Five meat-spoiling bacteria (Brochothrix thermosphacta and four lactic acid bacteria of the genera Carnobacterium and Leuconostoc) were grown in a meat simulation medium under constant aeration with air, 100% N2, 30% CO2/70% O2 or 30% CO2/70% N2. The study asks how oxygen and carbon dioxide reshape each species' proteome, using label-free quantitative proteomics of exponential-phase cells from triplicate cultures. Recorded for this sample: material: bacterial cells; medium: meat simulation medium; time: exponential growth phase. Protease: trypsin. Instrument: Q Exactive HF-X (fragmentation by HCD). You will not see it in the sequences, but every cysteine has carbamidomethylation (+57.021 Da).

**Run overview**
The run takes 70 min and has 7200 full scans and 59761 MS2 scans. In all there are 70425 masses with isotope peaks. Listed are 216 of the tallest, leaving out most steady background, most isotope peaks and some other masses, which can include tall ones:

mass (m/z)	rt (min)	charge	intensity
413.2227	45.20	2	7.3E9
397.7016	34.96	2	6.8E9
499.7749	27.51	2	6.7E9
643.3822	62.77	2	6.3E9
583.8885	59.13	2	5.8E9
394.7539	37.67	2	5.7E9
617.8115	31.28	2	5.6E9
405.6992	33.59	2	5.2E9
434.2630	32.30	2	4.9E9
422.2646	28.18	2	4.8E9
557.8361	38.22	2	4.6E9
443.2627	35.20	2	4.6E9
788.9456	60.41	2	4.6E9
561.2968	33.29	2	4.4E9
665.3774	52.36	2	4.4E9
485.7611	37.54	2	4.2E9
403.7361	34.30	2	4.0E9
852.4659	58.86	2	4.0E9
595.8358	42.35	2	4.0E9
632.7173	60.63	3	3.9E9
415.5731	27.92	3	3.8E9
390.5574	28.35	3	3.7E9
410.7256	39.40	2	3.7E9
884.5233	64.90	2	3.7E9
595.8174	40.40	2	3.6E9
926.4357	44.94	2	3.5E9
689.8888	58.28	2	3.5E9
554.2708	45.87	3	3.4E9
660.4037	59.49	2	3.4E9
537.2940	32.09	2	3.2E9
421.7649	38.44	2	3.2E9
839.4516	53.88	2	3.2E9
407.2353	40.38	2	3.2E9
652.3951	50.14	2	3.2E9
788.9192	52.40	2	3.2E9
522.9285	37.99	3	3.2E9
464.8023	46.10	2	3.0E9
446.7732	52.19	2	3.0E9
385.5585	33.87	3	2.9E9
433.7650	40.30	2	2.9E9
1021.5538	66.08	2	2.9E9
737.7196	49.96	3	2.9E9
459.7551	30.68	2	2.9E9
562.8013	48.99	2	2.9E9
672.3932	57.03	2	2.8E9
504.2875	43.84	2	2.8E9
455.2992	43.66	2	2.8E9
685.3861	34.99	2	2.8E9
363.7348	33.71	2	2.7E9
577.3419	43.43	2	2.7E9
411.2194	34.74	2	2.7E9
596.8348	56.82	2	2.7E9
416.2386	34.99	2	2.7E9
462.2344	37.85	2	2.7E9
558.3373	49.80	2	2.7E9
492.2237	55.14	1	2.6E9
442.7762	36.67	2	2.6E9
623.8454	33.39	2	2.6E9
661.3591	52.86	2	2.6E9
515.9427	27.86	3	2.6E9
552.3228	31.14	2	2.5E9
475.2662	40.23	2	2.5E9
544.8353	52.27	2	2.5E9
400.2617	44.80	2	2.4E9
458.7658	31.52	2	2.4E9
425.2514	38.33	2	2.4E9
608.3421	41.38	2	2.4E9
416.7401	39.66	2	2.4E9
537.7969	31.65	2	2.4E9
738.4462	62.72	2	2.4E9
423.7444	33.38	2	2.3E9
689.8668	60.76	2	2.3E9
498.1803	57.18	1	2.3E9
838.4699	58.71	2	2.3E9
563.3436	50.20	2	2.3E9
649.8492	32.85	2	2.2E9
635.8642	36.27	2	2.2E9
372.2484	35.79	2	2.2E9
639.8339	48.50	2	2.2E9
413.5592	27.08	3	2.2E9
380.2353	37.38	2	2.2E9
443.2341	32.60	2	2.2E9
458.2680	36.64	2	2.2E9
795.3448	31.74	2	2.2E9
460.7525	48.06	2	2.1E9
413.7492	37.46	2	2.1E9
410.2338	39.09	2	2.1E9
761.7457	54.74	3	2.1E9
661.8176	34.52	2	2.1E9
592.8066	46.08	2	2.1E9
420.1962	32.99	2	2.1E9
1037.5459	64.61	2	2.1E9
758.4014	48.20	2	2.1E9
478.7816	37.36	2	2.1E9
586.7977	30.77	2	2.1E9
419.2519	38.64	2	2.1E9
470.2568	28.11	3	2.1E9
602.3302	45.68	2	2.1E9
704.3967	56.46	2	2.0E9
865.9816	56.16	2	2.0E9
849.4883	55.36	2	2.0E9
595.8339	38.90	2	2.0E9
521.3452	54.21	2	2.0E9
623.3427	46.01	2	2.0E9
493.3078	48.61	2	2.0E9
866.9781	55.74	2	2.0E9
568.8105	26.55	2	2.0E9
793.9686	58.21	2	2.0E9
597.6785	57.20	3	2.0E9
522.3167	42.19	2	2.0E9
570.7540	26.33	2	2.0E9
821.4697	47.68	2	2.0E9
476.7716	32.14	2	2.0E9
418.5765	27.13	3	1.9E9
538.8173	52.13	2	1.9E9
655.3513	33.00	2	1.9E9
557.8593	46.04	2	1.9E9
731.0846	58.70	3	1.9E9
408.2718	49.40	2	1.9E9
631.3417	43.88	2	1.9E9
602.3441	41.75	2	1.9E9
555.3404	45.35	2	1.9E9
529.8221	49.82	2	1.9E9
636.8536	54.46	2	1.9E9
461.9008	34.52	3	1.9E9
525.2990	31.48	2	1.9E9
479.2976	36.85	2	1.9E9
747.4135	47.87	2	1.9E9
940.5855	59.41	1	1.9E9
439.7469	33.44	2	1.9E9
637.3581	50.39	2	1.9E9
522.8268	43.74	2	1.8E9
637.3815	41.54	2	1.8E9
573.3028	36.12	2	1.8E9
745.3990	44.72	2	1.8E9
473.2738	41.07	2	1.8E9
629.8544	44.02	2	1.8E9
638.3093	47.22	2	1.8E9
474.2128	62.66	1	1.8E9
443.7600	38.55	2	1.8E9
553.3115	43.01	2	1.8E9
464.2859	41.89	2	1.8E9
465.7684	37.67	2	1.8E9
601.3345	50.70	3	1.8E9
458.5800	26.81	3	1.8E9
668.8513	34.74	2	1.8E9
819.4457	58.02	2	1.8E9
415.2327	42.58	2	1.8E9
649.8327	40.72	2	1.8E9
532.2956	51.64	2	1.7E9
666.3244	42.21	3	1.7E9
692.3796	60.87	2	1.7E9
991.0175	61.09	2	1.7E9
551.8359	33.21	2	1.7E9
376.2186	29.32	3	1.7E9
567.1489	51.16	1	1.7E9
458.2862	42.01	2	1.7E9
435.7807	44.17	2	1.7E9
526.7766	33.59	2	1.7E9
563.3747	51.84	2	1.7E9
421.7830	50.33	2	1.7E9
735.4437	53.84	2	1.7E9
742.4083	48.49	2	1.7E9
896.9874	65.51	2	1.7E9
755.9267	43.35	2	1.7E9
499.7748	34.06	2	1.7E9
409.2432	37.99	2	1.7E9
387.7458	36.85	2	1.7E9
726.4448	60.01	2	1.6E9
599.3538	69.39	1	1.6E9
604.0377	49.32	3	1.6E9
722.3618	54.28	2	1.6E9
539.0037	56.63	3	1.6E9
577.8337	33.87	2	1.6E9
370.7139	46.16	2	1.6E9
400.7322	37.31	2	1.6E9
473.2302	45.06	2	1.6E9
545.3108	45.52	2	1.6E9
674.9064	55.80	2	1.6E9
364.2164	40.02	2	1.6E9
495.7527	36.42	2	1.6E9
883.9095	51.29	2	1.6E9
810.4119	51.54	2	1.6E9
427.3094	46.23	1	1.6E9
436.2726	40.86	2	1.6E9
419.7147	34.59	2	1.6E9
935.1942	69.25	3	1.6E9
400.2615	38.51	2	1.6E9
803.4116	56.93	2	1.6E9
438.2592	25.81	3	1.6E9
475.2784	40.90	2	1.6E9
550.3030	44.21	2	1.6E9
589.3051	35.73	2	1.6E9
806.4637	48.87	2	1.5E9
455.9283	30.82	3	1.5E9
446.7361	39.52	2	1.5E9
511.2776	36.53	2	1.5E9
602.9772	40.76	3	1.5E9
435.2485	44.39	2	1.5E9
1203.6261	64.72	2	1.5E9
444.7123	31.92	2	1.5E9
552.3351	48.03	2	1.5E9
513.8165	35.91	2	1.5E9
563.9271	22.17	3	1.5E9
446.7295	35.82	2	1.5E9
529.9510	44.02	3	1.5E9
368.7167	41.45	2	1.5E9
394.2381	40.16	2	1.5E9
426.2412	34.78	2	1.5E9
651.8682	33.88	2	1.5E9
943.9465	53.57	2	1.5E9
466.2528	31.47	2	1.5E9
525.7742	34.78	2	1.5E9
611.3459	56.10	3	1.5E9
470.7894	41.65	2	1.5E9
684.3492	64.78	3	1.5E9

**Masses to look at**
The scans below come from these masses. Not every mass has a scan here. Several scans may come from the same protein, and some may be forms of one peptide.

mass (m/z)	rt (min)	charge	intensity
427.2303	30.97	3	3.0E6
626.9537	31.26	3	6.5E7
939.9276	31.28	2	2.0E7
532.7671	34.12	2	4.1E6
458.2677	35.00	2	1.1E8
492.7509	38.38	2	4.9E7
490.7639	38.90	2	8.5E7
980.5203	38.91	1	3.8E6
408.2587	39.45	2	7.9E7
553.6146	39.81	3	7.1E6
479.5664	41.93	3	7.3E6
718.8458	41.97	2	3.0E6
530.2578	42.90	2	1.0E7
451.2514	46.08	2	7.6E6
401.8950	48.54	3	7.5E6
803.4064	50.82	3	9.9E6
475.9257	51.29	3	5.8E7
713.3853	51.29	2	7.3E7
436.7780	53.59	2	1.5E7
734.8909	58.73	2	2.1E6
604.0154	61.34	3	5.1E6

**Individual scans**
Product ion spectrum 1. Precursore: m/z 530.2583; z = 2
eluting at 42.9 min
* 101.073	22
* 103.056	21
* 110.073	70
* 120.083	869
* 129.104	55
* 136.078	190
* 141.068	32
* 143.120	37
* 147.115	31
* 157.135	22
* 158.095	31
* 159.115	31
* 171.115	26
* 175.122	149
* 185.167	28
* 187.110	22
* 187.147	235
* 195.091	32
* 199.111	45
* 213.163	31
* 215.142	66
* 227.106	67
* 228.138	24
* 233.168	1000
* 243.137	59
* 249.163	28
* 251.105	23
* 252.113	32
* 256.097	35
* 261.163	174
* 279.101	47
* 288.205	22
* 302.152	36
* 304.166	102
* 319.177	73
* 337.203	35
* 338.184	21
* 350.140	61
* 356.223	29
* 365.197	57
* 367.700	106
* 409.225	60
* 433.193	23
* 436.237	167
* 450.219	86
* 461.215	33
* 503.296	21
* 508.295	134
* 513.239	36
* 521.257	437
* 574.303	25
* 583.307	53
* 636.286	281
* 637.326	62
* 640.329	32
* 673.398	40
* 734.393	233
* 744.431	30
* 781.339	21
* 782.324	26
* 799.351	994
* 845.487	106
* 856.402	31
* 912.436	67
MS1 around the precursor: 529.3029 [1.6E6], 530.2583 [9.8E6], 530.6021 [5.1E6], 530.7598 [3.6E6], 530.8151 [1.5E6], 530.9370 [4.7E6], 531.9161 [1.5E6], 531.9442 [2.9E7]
Annotated peaks:
175.12 y1
319.18 y3
450.22 y4
521.26 y5
636.29 y6
799.35 y7
912.44 y8
261.16 b2
158.10 y1-NH3
302.15 y3-NH3
433.19 y4-NH3
781.34 y7-H2O
782.32 y7-NH3
233.17 a2
251.11 int. YD-CO
279.10 int. YD
350.14 int. YDA
120.08 Imm-F
136.08 Imm-Y
Match: FIYDAMGSR
Est. probability: 0.99
Further peaks fit a co-eluting peptide: HGGIAFGTDPEVAYR, charge 3, m/z 530.60; its peaks: b2 195.09, b3 252.11, y2 338.18, b4 365.20, y3 409.23, b5 436.24, y4 508.30, b6 583.31, b7 640.33, y6 734.39, b9 856.40

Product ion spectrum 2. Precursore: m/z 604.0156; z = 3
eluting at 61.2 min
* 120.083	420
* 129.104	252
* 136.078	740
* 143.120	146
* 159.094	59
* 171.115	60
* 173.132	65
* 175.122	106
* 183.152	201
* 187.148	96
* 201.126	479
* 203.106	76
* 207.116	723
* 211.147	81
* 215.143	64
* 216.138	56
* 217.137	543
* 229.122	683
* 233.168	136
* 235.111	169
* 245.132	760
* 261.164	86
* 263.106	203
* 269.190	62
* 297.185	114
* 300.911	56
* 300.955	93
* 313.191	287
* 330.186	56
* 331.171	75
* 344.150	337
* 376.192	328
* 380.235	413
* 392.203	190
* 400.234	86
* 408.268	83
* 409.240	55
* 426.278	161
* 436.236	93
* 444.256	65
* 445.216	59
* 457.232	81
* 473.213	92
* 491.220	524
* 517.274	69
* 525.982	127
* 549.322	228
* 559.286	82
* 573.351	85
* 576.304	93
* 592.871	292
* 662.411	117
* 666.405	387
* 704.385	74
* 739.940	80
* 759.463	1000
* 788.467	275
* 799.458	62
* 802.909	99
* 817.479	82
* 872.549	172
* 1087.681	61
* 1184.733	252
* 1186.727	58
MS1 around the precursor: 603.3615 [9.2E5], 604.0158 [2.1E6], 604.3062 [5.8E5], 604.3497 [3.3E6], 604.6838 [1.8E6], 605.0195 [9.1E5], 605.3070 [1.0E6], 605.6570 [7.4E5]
Annotated peaks:
175.12 y1
436.24 y3
549.32 y4
662.41 y5
759.46 y6
380.24 y6++
872.55 y7
1087.68 y9
1184.73 y10
592.87 y10++
666.41 y11++
739.94 y12++
788.47 y13++
525.98 y13+++
235.11 b2
207.12 a2
183.15 int. LP-CO
211.15 int. LP
216.14 int. SK
217.14 int. PF-CO
245.13 int. PF
313.19 int. PSK
392.20 int. PFF
426.28 int. PSKL
704.39 int. PFFPSK
120.08 Imm-F
136.08 Imm-Y
Match: AYPFFPSKLPLINFR
Est. probability: 0.99

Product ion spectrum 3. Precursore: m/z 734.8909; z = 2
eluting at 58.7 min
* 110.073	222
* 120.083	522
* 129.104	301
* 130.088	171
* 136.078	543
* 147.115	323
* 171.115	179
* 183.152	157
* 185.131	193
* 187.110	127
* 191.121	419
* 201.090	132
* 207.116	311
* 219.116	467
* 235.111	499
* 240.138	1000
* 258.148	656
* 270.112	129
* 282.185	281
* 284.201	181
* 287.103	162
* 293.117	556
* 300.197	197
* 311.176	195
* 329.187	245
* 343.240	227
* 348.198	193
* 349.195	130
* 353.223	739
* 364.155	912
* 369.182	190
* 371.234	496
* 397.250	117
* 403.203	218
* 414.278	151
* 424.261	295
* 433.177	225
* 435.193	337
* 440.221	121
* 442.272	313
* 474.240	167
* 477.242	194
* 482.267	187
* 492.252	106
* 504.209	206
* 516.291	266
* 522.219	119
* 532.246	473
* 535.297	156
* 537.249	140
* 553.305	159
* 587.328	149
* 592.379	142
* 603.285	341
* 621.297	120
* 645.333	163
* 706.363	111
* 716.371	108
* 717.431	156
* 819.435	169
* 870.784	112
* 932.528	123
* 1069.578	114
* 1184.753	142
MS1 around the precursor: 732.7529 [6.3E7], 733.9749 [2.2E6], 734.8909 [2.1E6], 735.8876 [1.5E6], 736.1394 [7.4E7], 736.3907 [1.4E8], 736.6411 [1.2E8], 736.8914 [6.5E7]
Annotated peaks:
147.12 y1
349.20 y3
819.44 y7
932.53 y8
1069.58 y9
535.30 y9++
287.10 b2
537.25 b4
129.10 y1-H2O
130.09 y1-NH3
110.07 Imm-H
Match: [Carbamyl]-ENIHIILEDMAK
Est. probability: 0.35

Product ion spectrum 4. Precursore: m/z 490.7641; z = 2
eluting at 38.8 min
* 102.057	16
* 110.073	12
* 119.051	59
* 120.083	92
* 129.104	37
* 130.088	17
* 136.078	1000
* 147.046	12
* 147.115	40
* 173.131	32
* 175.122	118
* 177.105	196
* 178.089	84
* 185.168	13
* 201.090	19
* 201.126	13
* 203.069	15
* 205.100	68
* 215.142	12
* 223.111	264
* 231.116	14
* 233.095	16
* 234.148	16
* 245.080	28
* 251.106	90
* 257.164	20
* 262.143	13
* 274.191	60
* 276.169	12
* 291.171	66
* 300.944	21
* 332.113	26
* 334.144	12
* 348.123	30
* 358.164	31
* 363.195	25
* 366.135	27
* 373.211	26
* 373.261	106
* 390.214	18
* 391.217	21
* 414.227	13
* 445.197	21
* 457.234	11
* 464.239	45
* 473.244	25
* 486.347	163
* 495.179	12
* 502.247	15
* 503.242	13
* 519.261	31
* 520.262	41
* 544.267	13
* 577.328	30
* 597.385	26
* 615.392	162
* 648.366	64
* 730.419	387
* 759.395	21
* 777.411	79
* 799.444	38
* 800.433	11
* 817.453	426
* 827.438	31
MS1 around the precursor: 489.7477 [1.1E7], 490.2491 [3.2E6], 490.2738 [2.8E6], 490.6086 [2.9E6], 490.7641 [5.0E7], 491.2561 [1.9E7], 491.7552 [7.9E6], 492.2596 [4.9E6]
Annotated peaks:
175.12 y1
274.19 y2
373.26 y3
486.35 y4
615.39 y5
730.42 y6
817.45 y7
251.11 b2
366.14 b3
495.18 b4
257.16 y2-NH3
597.39 y5-H2O
799.44 y7-H2O
800.43 y7-NH3
233.10 b2-H2O
348.12 b3-H2O
223.11 a2
203.07 int. SD
245.08 int. DE
332.11 int. SDE
358.16 int. DEL
445.20 int. SDEL
457.23 int. DELV
102.06 Imm-E
136.08 Imm-Y
Match: YSDELVVR
Est. probability: 0.99
Further peaks fit a co-eluting peptide: GFEALTTDK, charge 2, m/z 491.25; its peaks: y1 147.12, b2 205.10, y2 262.14, b3 334.14, y3 363.20, y4 464.24, y5 577.33, y6 648.37, y7 777.41

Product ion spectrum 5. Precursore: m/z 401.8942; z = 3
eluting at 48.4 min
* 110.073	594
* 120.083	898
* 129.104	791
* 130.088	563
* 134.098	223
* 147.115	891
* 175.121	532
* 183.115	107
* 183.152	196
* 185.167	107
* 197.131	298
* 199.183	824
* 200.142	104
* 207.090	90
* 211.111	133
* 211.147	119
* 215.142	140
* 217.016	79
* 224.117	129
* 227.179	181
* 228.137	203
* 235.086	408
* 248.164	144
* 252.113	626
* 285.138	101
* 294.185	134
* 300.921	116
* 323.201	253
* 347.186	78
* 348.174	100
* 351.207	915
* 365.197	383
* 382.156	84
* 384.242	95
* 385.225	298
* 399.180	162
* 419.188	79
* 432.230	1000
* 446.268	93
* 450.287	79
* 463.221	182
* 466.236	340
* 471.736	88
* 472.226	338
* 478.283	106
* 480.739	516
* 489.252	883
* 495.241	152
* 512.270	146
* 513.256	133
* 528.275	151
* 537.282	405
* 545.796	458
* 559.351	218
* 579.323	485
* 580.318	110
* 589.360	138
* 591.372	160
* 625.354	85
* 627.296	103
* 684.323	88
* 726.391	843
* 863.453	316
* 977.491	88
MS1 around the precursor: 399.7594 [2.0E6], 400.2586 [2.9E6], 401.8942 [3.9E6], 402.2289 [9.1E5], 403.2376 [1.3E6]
Annotated peaks:
147.12 y1
294.19 y2
351.21 y3
466.24 y4
579.32 y5
726.39 y6
863.45 y7
432.23 y7++
977.49 y8
489.25 y8++
545.80 y9++
227.18 b2
478.28 b4
625.35 b5
129.10 y1-H2O
130.09 y1-NH3
480.74 y8-NH3++
537.28 y9-NH3++
199.18 a2
450.29 a4
200.14 int. IN-CO
224.12 int. NH-CO
228.14 int. IN
252.11 int. NH
285.14 int. HF
365.20 int. INH
399.18 int. NHF
512.27 int. INHF
513.26 int. HFLD
110.07 Imm-H
120.08 Imm-F
Match: IINHFLDGFK
Est. probability: 0.99

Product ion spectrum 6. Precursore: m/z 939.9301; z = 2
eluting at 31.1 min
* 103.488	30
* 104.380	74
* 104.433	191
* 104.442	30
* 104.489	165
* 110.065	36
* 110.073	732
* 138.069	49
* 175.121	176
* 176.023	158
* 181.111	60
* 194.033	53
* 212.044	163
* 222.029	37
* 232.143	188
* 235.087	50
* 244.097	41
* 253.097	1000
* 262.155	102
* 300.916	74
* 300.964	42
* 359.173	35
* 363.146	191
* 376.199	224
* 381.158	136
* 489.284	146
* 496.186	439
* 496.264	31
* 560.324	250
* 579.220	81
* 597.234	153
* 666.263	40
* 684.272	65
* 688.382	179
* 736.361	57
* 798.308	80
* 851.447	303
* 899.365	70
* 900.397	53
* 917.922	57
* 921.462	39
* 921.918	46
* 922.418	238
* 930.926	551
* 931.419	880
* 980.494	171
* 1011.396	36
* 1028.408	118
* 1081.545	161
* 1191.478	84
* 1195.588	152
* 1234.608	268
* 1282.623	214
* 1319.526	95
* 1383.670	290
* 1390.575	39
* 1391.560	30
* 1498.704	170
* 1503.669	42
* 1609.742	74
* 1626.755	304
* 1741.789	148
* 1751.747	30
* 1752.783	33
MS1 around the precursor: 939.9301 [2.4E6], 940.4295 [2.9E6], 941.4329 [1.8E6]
Annotated peaks:
175.12 y1
262.16 y2
376.20 y3
489.28 y4
560.32 y5
688.38 y6
851.45 y7
980.49 y8
1081.55 y9
1195.59 y10
1282.62 y11
1383.67 y12
1498.70 y13
1626.76 y14
1741.79 y15
253.10 b2
381.16 b3
496.19 b4
597.23 b5
684.27 b6
798.31 b7
899.37 b8
1028.41 b9
1191.48 b10
1319.53 b11
1390.58 b12
1503.67 b13
359.17 y3-NH3
1609.74 y14-NH3
235.09 b2-H2O
363.15 b3-H2O
579.22 b5-H2O
666.26 b6-H2O
930.93 prec-H2O++
931.42 prec-NH3++
244.10 int. DQ
110.07 Imm-H
Match: HDQDTSNTEYQALNSR
Est. probability: 0.99

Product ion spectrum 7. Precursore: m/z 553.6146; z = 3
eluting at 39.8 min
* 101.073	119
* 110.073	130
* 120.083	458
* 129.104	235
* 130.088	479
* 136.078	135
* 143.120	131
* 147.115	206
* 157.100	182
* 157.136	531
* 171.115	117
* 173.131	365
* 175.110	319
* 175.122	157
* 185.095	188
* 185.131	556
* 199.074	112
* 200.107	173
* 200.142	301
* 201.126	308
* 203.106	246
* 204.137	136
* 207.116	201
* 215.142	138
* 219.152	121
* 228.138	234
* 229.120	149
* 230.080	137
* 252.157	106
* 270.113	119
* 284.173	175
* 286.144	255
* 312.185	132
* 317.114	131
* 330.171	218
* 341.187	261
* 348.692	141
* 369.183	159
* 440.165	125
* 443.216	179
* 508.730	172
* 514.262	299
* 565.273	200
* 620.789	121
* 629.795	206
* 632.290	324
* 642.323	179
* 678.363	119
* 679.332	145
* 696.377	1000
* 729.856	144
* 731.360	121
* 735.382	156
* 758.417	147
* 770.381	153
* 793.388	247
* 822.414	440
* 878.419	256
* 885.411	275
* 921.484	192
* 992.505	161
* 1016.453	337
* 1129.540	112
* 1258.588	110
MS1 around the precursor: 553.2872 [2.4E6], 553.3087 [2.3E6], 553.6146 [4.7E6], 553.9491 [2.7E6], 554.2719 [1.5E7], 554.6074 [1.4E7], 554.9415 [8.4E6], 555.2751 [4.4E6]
Annotated peaks:
147.12 y1
284.17 y2
696.38 y6
348.69 y6++
130.09 y1-NH3
678.36 y6-H2O
679.33 y6-NH3
199.07 b2-H2O
270.11 b3-H2O
369.18 b4-H2O
110.07 Imm-H
120.08 Imm-F
Match: ESAVFSN[Deamidated]NIPESVHK
Est. probability: 0.20
Runners-up: ESAVFSNN[Deamidated]IPESVHK 0.20
The site of the modification is ambiguous.

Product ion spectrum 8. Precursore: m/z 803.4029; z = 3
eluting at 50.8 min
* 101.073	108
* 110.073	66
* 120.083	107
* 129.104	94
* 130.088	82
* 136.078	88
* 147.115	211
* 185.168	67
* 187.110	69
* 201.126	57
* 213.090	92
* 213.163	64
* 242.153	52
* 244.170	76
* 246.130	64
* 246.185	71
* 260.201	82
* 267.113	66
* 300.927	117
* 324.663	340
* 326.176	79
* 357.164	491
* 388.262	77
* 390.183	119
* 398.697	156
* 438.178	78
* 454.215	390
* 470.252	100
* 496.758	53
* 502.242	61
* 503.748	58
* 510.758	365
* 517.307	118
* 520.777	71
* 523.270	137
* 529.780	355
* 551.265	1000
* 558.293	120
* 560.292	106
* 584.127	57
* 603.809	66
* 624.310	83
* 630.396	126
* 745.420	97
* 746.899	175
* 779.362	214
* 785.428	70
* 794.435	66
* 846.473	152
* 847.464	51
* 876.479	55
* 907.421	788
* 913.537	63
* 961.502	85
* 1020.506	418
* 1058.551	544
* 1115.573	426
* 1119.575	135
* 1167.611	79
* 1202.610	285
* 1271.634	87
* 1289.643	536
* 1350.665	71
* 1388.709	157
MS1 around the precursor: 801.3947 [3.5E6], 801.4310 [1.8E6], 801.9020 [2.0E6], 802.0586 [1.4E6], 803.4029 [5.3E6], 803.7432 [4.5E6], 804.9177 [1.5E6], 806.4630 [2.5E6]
Annotated peaks:
147.12 y1
260.20 y2
388.26 y3
517.31 y4
630.40 y5
745.42 y6
846.47 y7
961.50 y8
1058.55 y9
529.78 y9++
1115.57 y10
558.29 y10++
1202.61 y11
1289.64 y12
1388.71 y13
267.11 b2
438.18 b4
551.27 b5
324.66 b6++
779.36 b7
390.18 b7++
907.42 b8
454.22 b8++
1020.51 b9
510.76 b9++
1119.58 b10
560.29 b10++
603.81 b11++
1350.67 b13
129.10 y1-H2O
130.09 y1-NH3
520.78 y9-H2O++
1271.63 y12-H2O
502.24 b9-NH3++
523.27 a5
185.17 int. IV-CO
187.11 int. VS
213.09 int. PD
213.16 int. IV
242.15 int. QI
357.16 int. PMQ
470.25 int. IPMQ
101.07 Imm-Q
110.07 Imm-H
Match: HEGNIPMQIVSSGPDTDLEQIK
Est. probability: 0.90

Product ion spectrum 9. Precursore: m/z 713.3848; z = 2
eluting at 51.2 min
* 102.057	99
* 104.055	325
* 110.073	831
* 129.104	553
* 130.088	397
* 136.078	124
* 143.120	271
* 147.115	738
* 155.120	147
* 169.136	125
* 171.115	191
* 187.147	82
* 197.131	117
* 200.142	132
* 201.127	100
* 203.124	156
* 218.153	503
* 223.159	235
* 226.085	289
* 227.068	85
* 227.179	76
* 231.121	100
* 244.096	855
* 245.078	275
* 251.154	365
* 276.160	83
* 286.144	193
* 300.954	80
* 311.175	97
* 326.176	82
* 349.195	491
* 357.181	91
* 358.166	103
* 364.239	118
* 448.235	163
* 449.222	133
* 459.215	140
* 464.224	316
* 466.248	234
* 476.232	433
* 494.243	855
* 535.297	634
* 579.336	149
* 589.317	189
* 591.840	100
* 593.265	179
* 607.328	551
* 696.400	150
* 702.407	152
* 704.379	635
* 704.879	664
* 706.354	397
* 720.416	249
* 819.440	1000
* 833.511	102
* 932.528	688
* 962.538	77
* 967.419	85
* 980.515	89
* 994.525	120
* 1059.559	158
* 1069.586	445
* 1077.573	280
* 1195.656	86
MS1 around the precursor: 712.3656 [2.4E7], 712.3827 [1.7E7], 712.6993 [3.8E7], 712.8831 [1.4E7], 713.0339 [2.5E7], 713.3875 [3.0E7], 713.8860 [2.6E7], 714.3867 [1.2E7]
Annotated peaks:
147.12 y1
218.15 y2
349.20 y3
464.22 y4
593.27 y5
706.35 y6
819.44 y7
932.53 y8
1069.59 y9
535.30 y9++
591.84 y10++
244.10 b2
357.18 b3
494.24 b4
607.33 b5
720.42 b6
962.54 b8
1077.57 b9
129.10 y1-H2O
130.09 y1-NH3
200.14 y2-H2O
201.13 y2-NH3
226.09 b2-H2O
227.07 b2-NH3
476.23 b4-H2O
589.32 b5-H2O
702.41 b6-H2O
1059.56 b9-H2O
102.06 a1
466.25 a4
579.34 a5
704.38 prec-H2O++
223.16 int. IH-CO
227.18 int. II
245.08 int. ED
251.15 int. IH
358.17 int. LED
364.24 int. IHI
104.06 Imm-M
110.07 Imm-H
704.88 prec-H2O++ M+1
Match: ENIHIILEDMAK
Est. probability: 0.99

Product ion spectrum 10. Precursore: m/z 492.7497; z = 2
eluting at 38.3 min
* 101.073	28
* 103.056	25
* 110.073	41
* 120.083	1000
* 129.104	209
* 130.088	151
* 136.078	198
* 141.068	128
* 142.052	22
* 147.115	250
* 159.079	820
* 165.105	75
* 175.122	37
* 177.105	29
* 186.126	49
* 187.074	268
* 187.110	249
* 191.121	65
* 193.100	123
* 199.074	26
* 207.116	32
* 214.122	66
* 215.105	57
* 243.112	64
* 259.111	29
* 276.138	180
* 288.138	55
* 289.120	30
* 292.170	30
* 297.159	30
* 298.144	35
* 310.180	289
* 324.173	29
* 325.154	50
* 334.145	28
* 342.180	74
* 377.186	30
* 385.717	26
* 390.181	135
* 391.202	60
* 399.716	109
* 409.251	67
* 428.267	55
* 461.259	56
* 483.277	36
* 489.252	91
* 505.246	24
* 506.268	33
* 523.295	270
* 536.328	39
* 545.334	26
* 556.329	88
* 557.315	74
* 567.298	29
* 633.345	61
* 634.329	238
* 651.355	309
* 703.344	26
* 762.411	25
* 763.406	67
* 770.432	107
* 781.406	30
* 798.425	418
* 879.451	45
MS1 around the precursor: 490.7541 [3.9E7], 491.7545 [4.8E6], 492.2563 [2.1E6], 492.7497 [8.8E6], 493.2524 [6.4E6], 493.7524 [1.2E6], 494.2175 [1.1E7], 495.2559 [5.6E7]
Annotated peaks:
147.12 y1
310.18 y2
409.25 y3
523.30 y4
651.36 y5
798.43 y6
399.72 y6++
187.07 b2
334.15 b3
129.10 y1-H2O
130.09 y1-NH3
292.17 y2-H2O
506.27 y4-NH3
634.33 y5-NH3
781.41 y6-NH3
391.20 y6-NH3++
159.08 a2
186.13 int. NV-CO
214.12 int. NV
243.11 int. QN
276.14 int. FQ
342.18 int. QNV
377.19 int. NVY
390.18 int. FQN
489.25 int. FQNV
505.25 int. QNVY
101.07 Imm-Q
120.08 Imm-F
136.08 Imm-Y
Match: DAFQNVYK
Est. probability: 0.99

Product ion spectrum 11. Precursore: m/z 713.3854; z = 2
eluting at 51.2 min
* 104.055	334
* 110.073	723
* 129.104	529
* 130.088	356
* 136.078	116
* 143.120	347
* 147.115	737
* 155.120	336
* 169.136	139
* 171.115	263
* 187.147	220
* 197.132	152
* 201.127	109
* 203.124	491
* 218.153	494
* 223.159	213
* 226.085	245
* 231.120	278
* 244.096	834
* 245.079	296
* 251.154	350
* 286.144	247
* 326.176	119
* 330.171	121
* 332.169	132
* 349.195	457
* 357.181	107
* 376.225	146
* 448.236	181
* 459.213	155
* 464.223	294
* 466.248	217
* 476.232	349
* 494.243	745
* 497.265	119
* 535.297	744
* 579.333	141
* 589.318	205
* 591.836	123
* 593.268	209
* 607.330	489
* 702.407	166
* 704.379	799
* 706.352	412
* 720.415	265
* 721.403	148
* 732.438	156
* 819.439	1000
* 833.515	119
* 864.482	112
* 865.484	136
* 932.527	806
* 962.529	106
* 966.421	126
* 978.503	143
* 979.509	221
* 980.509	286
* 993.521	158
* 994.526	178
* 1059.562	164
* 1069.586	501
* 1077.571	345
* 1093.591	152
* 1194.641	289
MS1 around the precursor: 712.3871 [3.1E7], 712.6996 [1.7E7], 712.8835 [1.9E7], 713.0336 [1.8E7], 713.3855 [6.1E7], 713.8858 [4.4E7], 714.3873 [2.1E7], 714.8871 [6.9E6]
Same precursor as scan 9 and at about the same time. Recurring here: scan 9's y4, y5, y6, y7, y8, y9, y9++ and y10++.
Annotated peaks:
147.12 y1
218.15 y2
349.20 y3
464.22 y4
593.27 y5
706.35 y6
819.44 y7
932.53 y8
1069.59 y9
535.30 y9++
591.84 y10++
244.10 b2
357.18 b3
494.24 b4
607.33 b5
720.42 b6
1077.57 b9
129.10 y1-H2O
130.09 y1-NH3
201.13 y2-NH3
332.17 y3-NH3
226.09 b2-H2O
476.23 b4-H2O
589.32 b5-H2O
702.41 b6-H2O
1059.56 b9-H2O
466.25 a4
579.33 a5
704.38 prec-H2O++
223.16 int. IH-CO
245.08 int. ED
251.15 int. IH
104.06 Imm-M
110.07 Imm-H
Match: ENIHIILEDMAK
Est. probability: 0.99

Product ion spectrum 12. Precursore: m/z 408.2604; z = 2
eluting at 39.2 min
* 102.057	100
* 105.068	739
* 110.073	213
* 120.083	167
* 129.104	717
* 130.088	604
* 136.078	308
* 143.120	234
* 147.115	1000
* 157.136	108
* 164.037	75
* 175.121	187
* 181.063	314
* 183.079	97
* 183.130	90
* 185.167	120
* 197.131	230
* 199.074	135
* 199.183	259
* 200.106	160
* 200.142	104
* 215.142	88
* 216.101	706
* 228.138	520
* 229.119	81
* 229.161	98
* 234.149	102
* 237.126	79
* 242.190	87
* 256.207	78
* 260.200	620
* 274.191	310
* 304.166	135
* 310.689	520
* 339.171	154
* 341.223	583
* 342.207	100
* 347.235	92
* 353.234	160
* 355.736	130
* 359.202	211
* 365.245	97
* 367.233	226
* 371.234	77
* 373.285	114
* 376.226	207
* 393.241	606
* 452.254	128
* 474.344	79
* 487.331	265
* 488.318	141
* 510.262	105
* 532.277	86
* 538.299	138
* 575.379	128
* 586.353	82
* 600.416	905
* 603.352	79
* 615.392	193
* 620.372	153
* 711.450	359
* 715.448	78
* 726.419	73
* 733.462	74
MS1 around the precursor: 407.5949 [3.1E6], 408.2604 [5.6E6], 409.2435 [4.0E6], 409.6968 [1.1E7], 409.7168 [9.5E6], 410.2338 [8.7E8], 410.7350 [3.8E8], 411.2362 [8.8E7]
Annotated peaks:
147.12 y1
260.20 y2
373.29 y3
487.33 y4
600.42 y5
216.10 b2
129.10 y1-H2O
130.09 y1-NH3
242.19 y2-H2O
711.45 y6-NH3
199.07 b2-NH3
341.22 int. INL
Match: SQINLIK
Est. probability: 0.99
Further peaks fit a co-eluting peptide: RVHINIVEIK, charge 3, m/z 407.59; its peaks: b3 393.24, y4 488.32, b5 620.37, y6 715.45, b6 733.46

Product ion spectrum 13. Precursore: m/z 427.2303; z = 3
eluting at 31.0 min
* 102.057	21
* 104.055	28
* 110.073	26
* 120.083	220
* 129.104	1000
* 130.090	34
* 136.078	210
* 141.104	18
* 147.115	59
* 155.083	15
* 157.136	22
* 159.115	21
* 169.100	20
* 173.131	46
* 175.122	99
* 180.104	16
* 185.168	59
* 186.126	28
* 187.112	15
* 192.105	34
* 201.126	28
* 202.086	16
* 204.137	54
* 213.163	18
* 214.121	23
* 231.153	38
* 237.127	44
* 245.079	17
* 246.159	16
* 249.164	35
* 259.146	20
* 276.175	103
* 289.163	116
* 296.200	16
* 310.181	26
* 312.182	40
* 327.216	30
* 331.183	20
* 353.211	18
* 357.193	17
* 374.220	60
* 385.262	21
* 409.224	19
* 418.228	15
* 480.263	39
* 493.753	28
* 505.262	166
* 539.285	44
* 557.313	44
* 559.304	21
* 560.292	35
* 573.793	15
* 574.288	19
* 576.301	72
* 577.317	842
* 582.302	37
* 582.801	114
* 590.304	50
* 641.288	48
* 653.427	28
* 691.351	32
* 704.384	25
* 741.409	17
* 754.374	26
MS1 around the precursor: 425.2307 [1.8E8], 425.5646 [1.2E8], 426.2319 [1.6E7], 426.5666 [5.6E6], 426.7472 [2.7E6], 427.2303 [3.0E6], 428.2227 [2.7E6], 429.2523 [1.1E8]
Annotated peaks:
175.12 y1
246.16 y2
374.22 y3
505.26 y4
576.30 y5
557.31 b6
704.38 b7
357.19 y3-NH3
104.06 Imm-M
120.08 Imm-F
Match: VKGSANFAMQAR
Est. probability: 0.99

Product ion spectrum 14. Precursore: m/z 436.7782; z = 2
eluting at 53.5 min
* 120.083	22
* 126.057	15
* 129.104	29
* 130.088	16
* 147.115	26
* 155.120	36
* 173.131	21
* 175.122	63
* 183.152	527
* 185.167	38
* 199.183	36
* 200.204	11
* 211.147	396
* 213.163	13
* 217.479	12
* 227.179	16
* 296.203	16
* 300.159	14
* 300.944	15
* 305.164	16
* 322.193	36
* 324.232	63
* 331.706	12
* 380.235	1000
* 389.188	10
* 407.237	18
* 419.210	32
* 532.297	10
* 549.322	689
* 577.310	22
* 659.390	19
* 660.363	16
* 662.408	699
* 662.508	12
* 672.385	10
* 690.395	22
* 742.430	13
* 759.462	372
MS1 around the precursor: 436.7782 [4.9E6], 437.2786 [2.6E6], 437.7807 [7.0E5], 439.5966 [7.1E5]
Against scan 2, this peptide measures about 937.48 Da lighter. The peaks in common include that scan's y1, y4, y5, y6 and y6++.
Annotated peaks:
175.12 y1
322.19 y2
549.32 y4
662.41 y5
331.71 y5++
759.46 y6
380.24 y6++
211.15 b2
324.23 b3
305.16 y2-NH3
419.21 y3-NH3
532.30 y4-NH3
742.43 y6-NH3
183.15 a2
199.18 int. LI-CO
227.18 int. LI
120.08 Imm-F
Match: LPLINFR
Est. probability: 0.95

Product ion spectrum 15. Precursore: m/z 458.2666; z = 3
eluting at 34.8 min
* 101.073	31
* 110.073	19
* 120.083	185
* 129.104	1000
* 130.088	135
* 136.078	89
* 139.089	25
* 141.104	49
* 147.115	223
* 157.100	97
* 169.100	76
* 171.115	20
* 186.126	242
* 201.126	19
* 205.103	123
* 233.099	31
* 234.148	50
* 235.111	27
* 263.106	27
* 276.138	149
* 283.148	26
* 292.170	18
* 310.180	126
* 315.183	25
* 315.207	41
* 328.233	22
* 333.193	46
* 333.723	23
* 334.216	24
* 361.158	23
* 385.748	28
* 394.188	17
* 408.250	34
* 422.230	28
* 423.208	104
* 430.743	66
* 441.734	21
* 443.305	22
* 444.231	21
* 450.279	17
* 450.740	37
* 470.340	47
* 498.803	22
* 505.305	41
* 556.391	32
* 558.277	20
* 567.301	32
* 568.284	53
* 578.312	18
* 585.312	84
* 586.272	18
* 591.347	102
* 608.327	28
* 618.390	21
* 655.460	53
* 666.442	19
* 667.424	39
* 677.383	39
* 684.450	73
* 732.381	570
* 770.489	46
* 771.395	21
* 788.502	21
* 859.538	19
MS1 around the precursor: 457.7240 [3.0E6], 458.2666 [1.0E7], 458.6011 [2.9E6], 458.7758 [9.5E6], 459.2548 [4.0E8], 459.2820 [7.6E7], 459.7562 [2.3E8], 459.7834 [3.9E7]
Annotated peaks: -
Match: no reliable match

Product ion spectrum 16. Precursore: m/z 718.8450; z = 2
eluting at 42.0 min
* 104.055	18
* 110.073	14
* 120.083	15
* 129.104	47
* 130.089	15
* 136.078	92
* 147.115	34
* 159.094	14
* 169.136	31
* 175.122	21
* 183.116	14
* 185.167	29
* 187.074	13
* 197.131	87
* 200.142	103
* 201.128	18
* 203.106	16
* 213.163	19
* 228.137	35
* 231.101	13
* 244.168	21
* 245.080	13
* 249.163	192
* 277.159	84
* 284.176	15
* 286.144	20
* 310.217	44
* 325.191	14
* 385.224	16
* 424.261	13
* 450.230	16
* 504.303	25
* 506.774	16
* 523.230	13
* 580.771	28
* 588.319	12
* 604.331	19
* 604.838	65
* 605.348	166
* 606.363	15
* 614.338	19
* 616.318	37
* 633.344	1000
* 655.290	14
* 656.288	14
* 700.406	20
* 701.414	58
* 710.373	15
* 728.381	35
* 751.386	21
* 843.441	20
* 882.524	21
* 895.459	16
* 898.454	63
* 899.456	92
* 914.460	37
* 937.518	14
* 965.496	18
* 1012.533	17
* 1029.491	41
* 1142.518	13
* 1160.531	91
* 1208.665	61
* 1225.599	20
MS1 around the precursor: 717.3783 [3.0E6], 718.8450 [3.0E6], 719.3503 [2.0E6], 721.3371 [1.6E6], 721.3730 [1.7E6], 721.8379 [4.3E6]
Annotated peaks:
147.12 y1
284.18 y2
385.22 y3
614.34 y6
728.38 y7
914.46 y8
1029.49 y9
1160.53 y10
580.77 y10++
277.16 b2
523.23 b4
129.10 y1-H2O
130.09 y1-NH3
710.37 y7-H2O
1142.52 y10-H2O
249.16 a2
104.06 Imm-M
110.07 Imm-H
136.08 Imm-Y
159.09 Imm-W
Match: YIMDWNSAATHK
Est. probability: 0.99

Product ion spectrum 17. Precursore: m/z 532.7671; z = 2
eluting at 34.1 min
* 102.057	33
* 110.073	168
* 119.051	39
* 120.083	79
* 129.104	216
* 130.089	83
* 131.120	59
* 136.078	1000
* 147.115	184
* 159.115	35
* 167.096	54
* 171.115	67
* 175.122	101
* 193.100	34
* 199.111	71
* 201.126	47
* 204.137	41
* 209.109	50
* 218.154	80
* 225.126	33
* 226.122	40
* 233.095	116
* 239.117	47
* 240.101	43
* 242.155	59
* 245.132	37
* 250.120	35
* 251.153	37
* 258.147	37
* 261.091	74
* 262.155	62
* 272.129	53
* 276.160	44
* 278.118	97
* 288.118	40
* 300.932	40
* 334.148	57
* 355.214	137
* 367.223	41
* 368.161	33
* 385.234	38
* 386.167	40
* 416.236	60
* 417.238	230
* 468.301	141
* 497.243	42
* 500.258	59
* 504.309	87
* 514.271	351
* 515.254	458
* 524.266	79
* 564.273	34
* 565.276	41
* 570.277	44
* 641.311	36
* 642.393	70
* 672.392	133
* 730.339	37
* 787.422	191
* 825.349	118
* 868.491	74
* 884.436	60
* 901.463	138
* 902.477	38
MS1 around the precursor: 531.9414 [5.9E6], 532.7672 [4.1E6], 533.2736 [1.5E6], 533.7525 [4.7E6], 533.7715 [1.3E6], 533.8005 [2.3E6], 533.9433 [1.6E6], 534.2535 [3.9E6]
Annotated peaks:
147.12 y1
218.15 y2
355.21 y3
468.30 y4
672.39 y6
787.42 y7
901.46 y8
278.12 b2
129.10 y1-H2O
130.09 y1-NH3
201.13 y2-NH3
884.44 y8-NH3
261.09 b2-NH3
250.12 a2
209.11 int. HA
251.15 int. LH
110.07 Imm-H
120.08 Imm-F
136.08 Imm-Y
Match: YNDGFLHAK
Est. probability: 0.99

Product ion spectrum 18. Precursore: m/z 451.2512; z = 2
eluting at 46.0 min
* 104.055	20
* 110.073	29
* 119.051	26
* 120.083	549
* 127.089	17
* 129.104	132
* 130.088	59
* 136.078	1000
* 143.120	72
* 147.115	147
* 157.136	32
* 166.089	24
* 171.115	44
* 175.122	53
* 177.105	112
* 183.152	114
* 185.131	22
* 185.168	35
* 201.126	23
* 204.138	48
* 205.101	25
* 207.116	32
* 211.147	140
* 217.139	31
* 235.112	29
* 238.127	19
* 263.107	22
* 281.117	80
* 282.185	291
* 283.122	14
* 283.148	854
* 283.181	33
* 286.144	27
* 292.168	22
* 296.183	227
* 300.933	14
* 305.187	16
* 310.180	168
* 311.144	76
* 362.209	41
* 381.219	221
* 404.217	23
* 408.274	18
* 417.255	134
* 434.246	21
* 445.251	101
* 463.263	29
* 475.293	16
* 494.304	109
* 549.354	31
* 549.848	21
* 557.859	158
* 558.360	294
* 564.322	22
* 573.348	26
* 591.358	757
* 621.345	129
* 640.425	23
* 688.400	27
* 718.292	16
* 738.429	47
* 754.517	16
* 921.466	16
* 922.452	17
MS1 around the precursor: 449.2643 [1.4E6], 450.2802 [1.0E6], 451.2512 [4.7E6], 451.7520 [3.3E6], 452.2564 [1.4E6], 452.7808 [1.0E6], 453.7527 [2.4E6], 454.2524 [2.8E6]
Annotated peaks:
147.12 y1
310.18 y2
381.22 y3
494.30 y4
591.36 y5
296.18 y5++
738.43 y6
311.14 b2
129.10 y1-H2O
130.09 y1-NH3
292.17 y2-H2O
283.15 a2
157.14 int. LA-CO
183.15 int. PL-CO
185.13 int. LA
207.12 int. AY-CO
211.15 int. PL
235.11 int. AY
282.19 int. PLA
445.25 int. PLAY
120.08 Imm-F
136.08 Imm-Y
Match: YFPLAYK
Est. probability: 0.99

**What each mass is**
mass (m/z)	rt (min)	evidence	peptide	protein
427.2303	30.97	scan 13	VKGSANFAMQAR	clsA
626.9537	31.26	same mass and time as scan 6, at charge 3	HDQDTSNTEYQALNSR	pepF
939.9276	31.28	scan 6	HDQDTSNTEYQALNSR	pepF
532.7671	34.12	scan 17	YNDGFLHAK	clsA
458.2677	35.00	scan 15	not assigned	-
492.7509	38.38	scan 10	DAFQNVYK	pepF
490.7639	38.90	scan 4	YSDELVVR	pepF
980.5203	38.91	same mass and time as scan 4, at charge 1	YSDELVVR	pepF
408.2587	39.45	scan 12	SQINLIK	clsA
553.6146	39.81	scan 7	ESAVFSN[Deamidated]NIPESVHK (only a guess)	pepF, if the peptide is right
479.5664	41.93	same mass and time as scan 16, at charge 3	YIMDWNSAATHK	clsA
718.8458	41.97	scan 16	YIMDWNSAATHK	clsA
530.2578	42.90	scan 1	FIYDAMGSR	clsA
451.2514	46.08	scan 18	YFPLAYK	clsA
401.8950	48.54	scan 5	IINHFLDGFK	pepF
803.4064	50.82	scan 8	HEGNIPMQIVSSGPDTDLEQIK	clsA
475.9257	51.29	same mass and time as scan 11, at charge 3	ENIHIILEDMAK	ywhB
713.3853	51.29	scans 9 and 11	ENIHIILEDMAK	ywhB
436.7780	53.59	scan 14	LPLINFR	clsA
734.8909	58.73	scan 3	[Carbamyl]-ENIHIILEDMAK (only a guess)	ywhB, if the peptide is right
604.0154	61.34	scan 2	AYPFFPSKLPLINFR	clsA

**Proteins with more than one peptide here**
- Scans 1, 2, 8, 12, 13, 14, 16, 17 and 18: 9 peptides of Cardiolipin synthase (clsA, A0A2X0S7H1). These scans cover residues 83-89, 180-188, 205-219, 264-287, 297-325 and 400-408 of its 488 residues.
- Scans 4, 5, 6 and 10: 4 peptides of Oligopeptidase F (pepF, A0A1D2KUE0). These scans cover residues 63-70, 82-97, 216-223 and 446-455 of its 602 residues. Scan 7 may belong here too.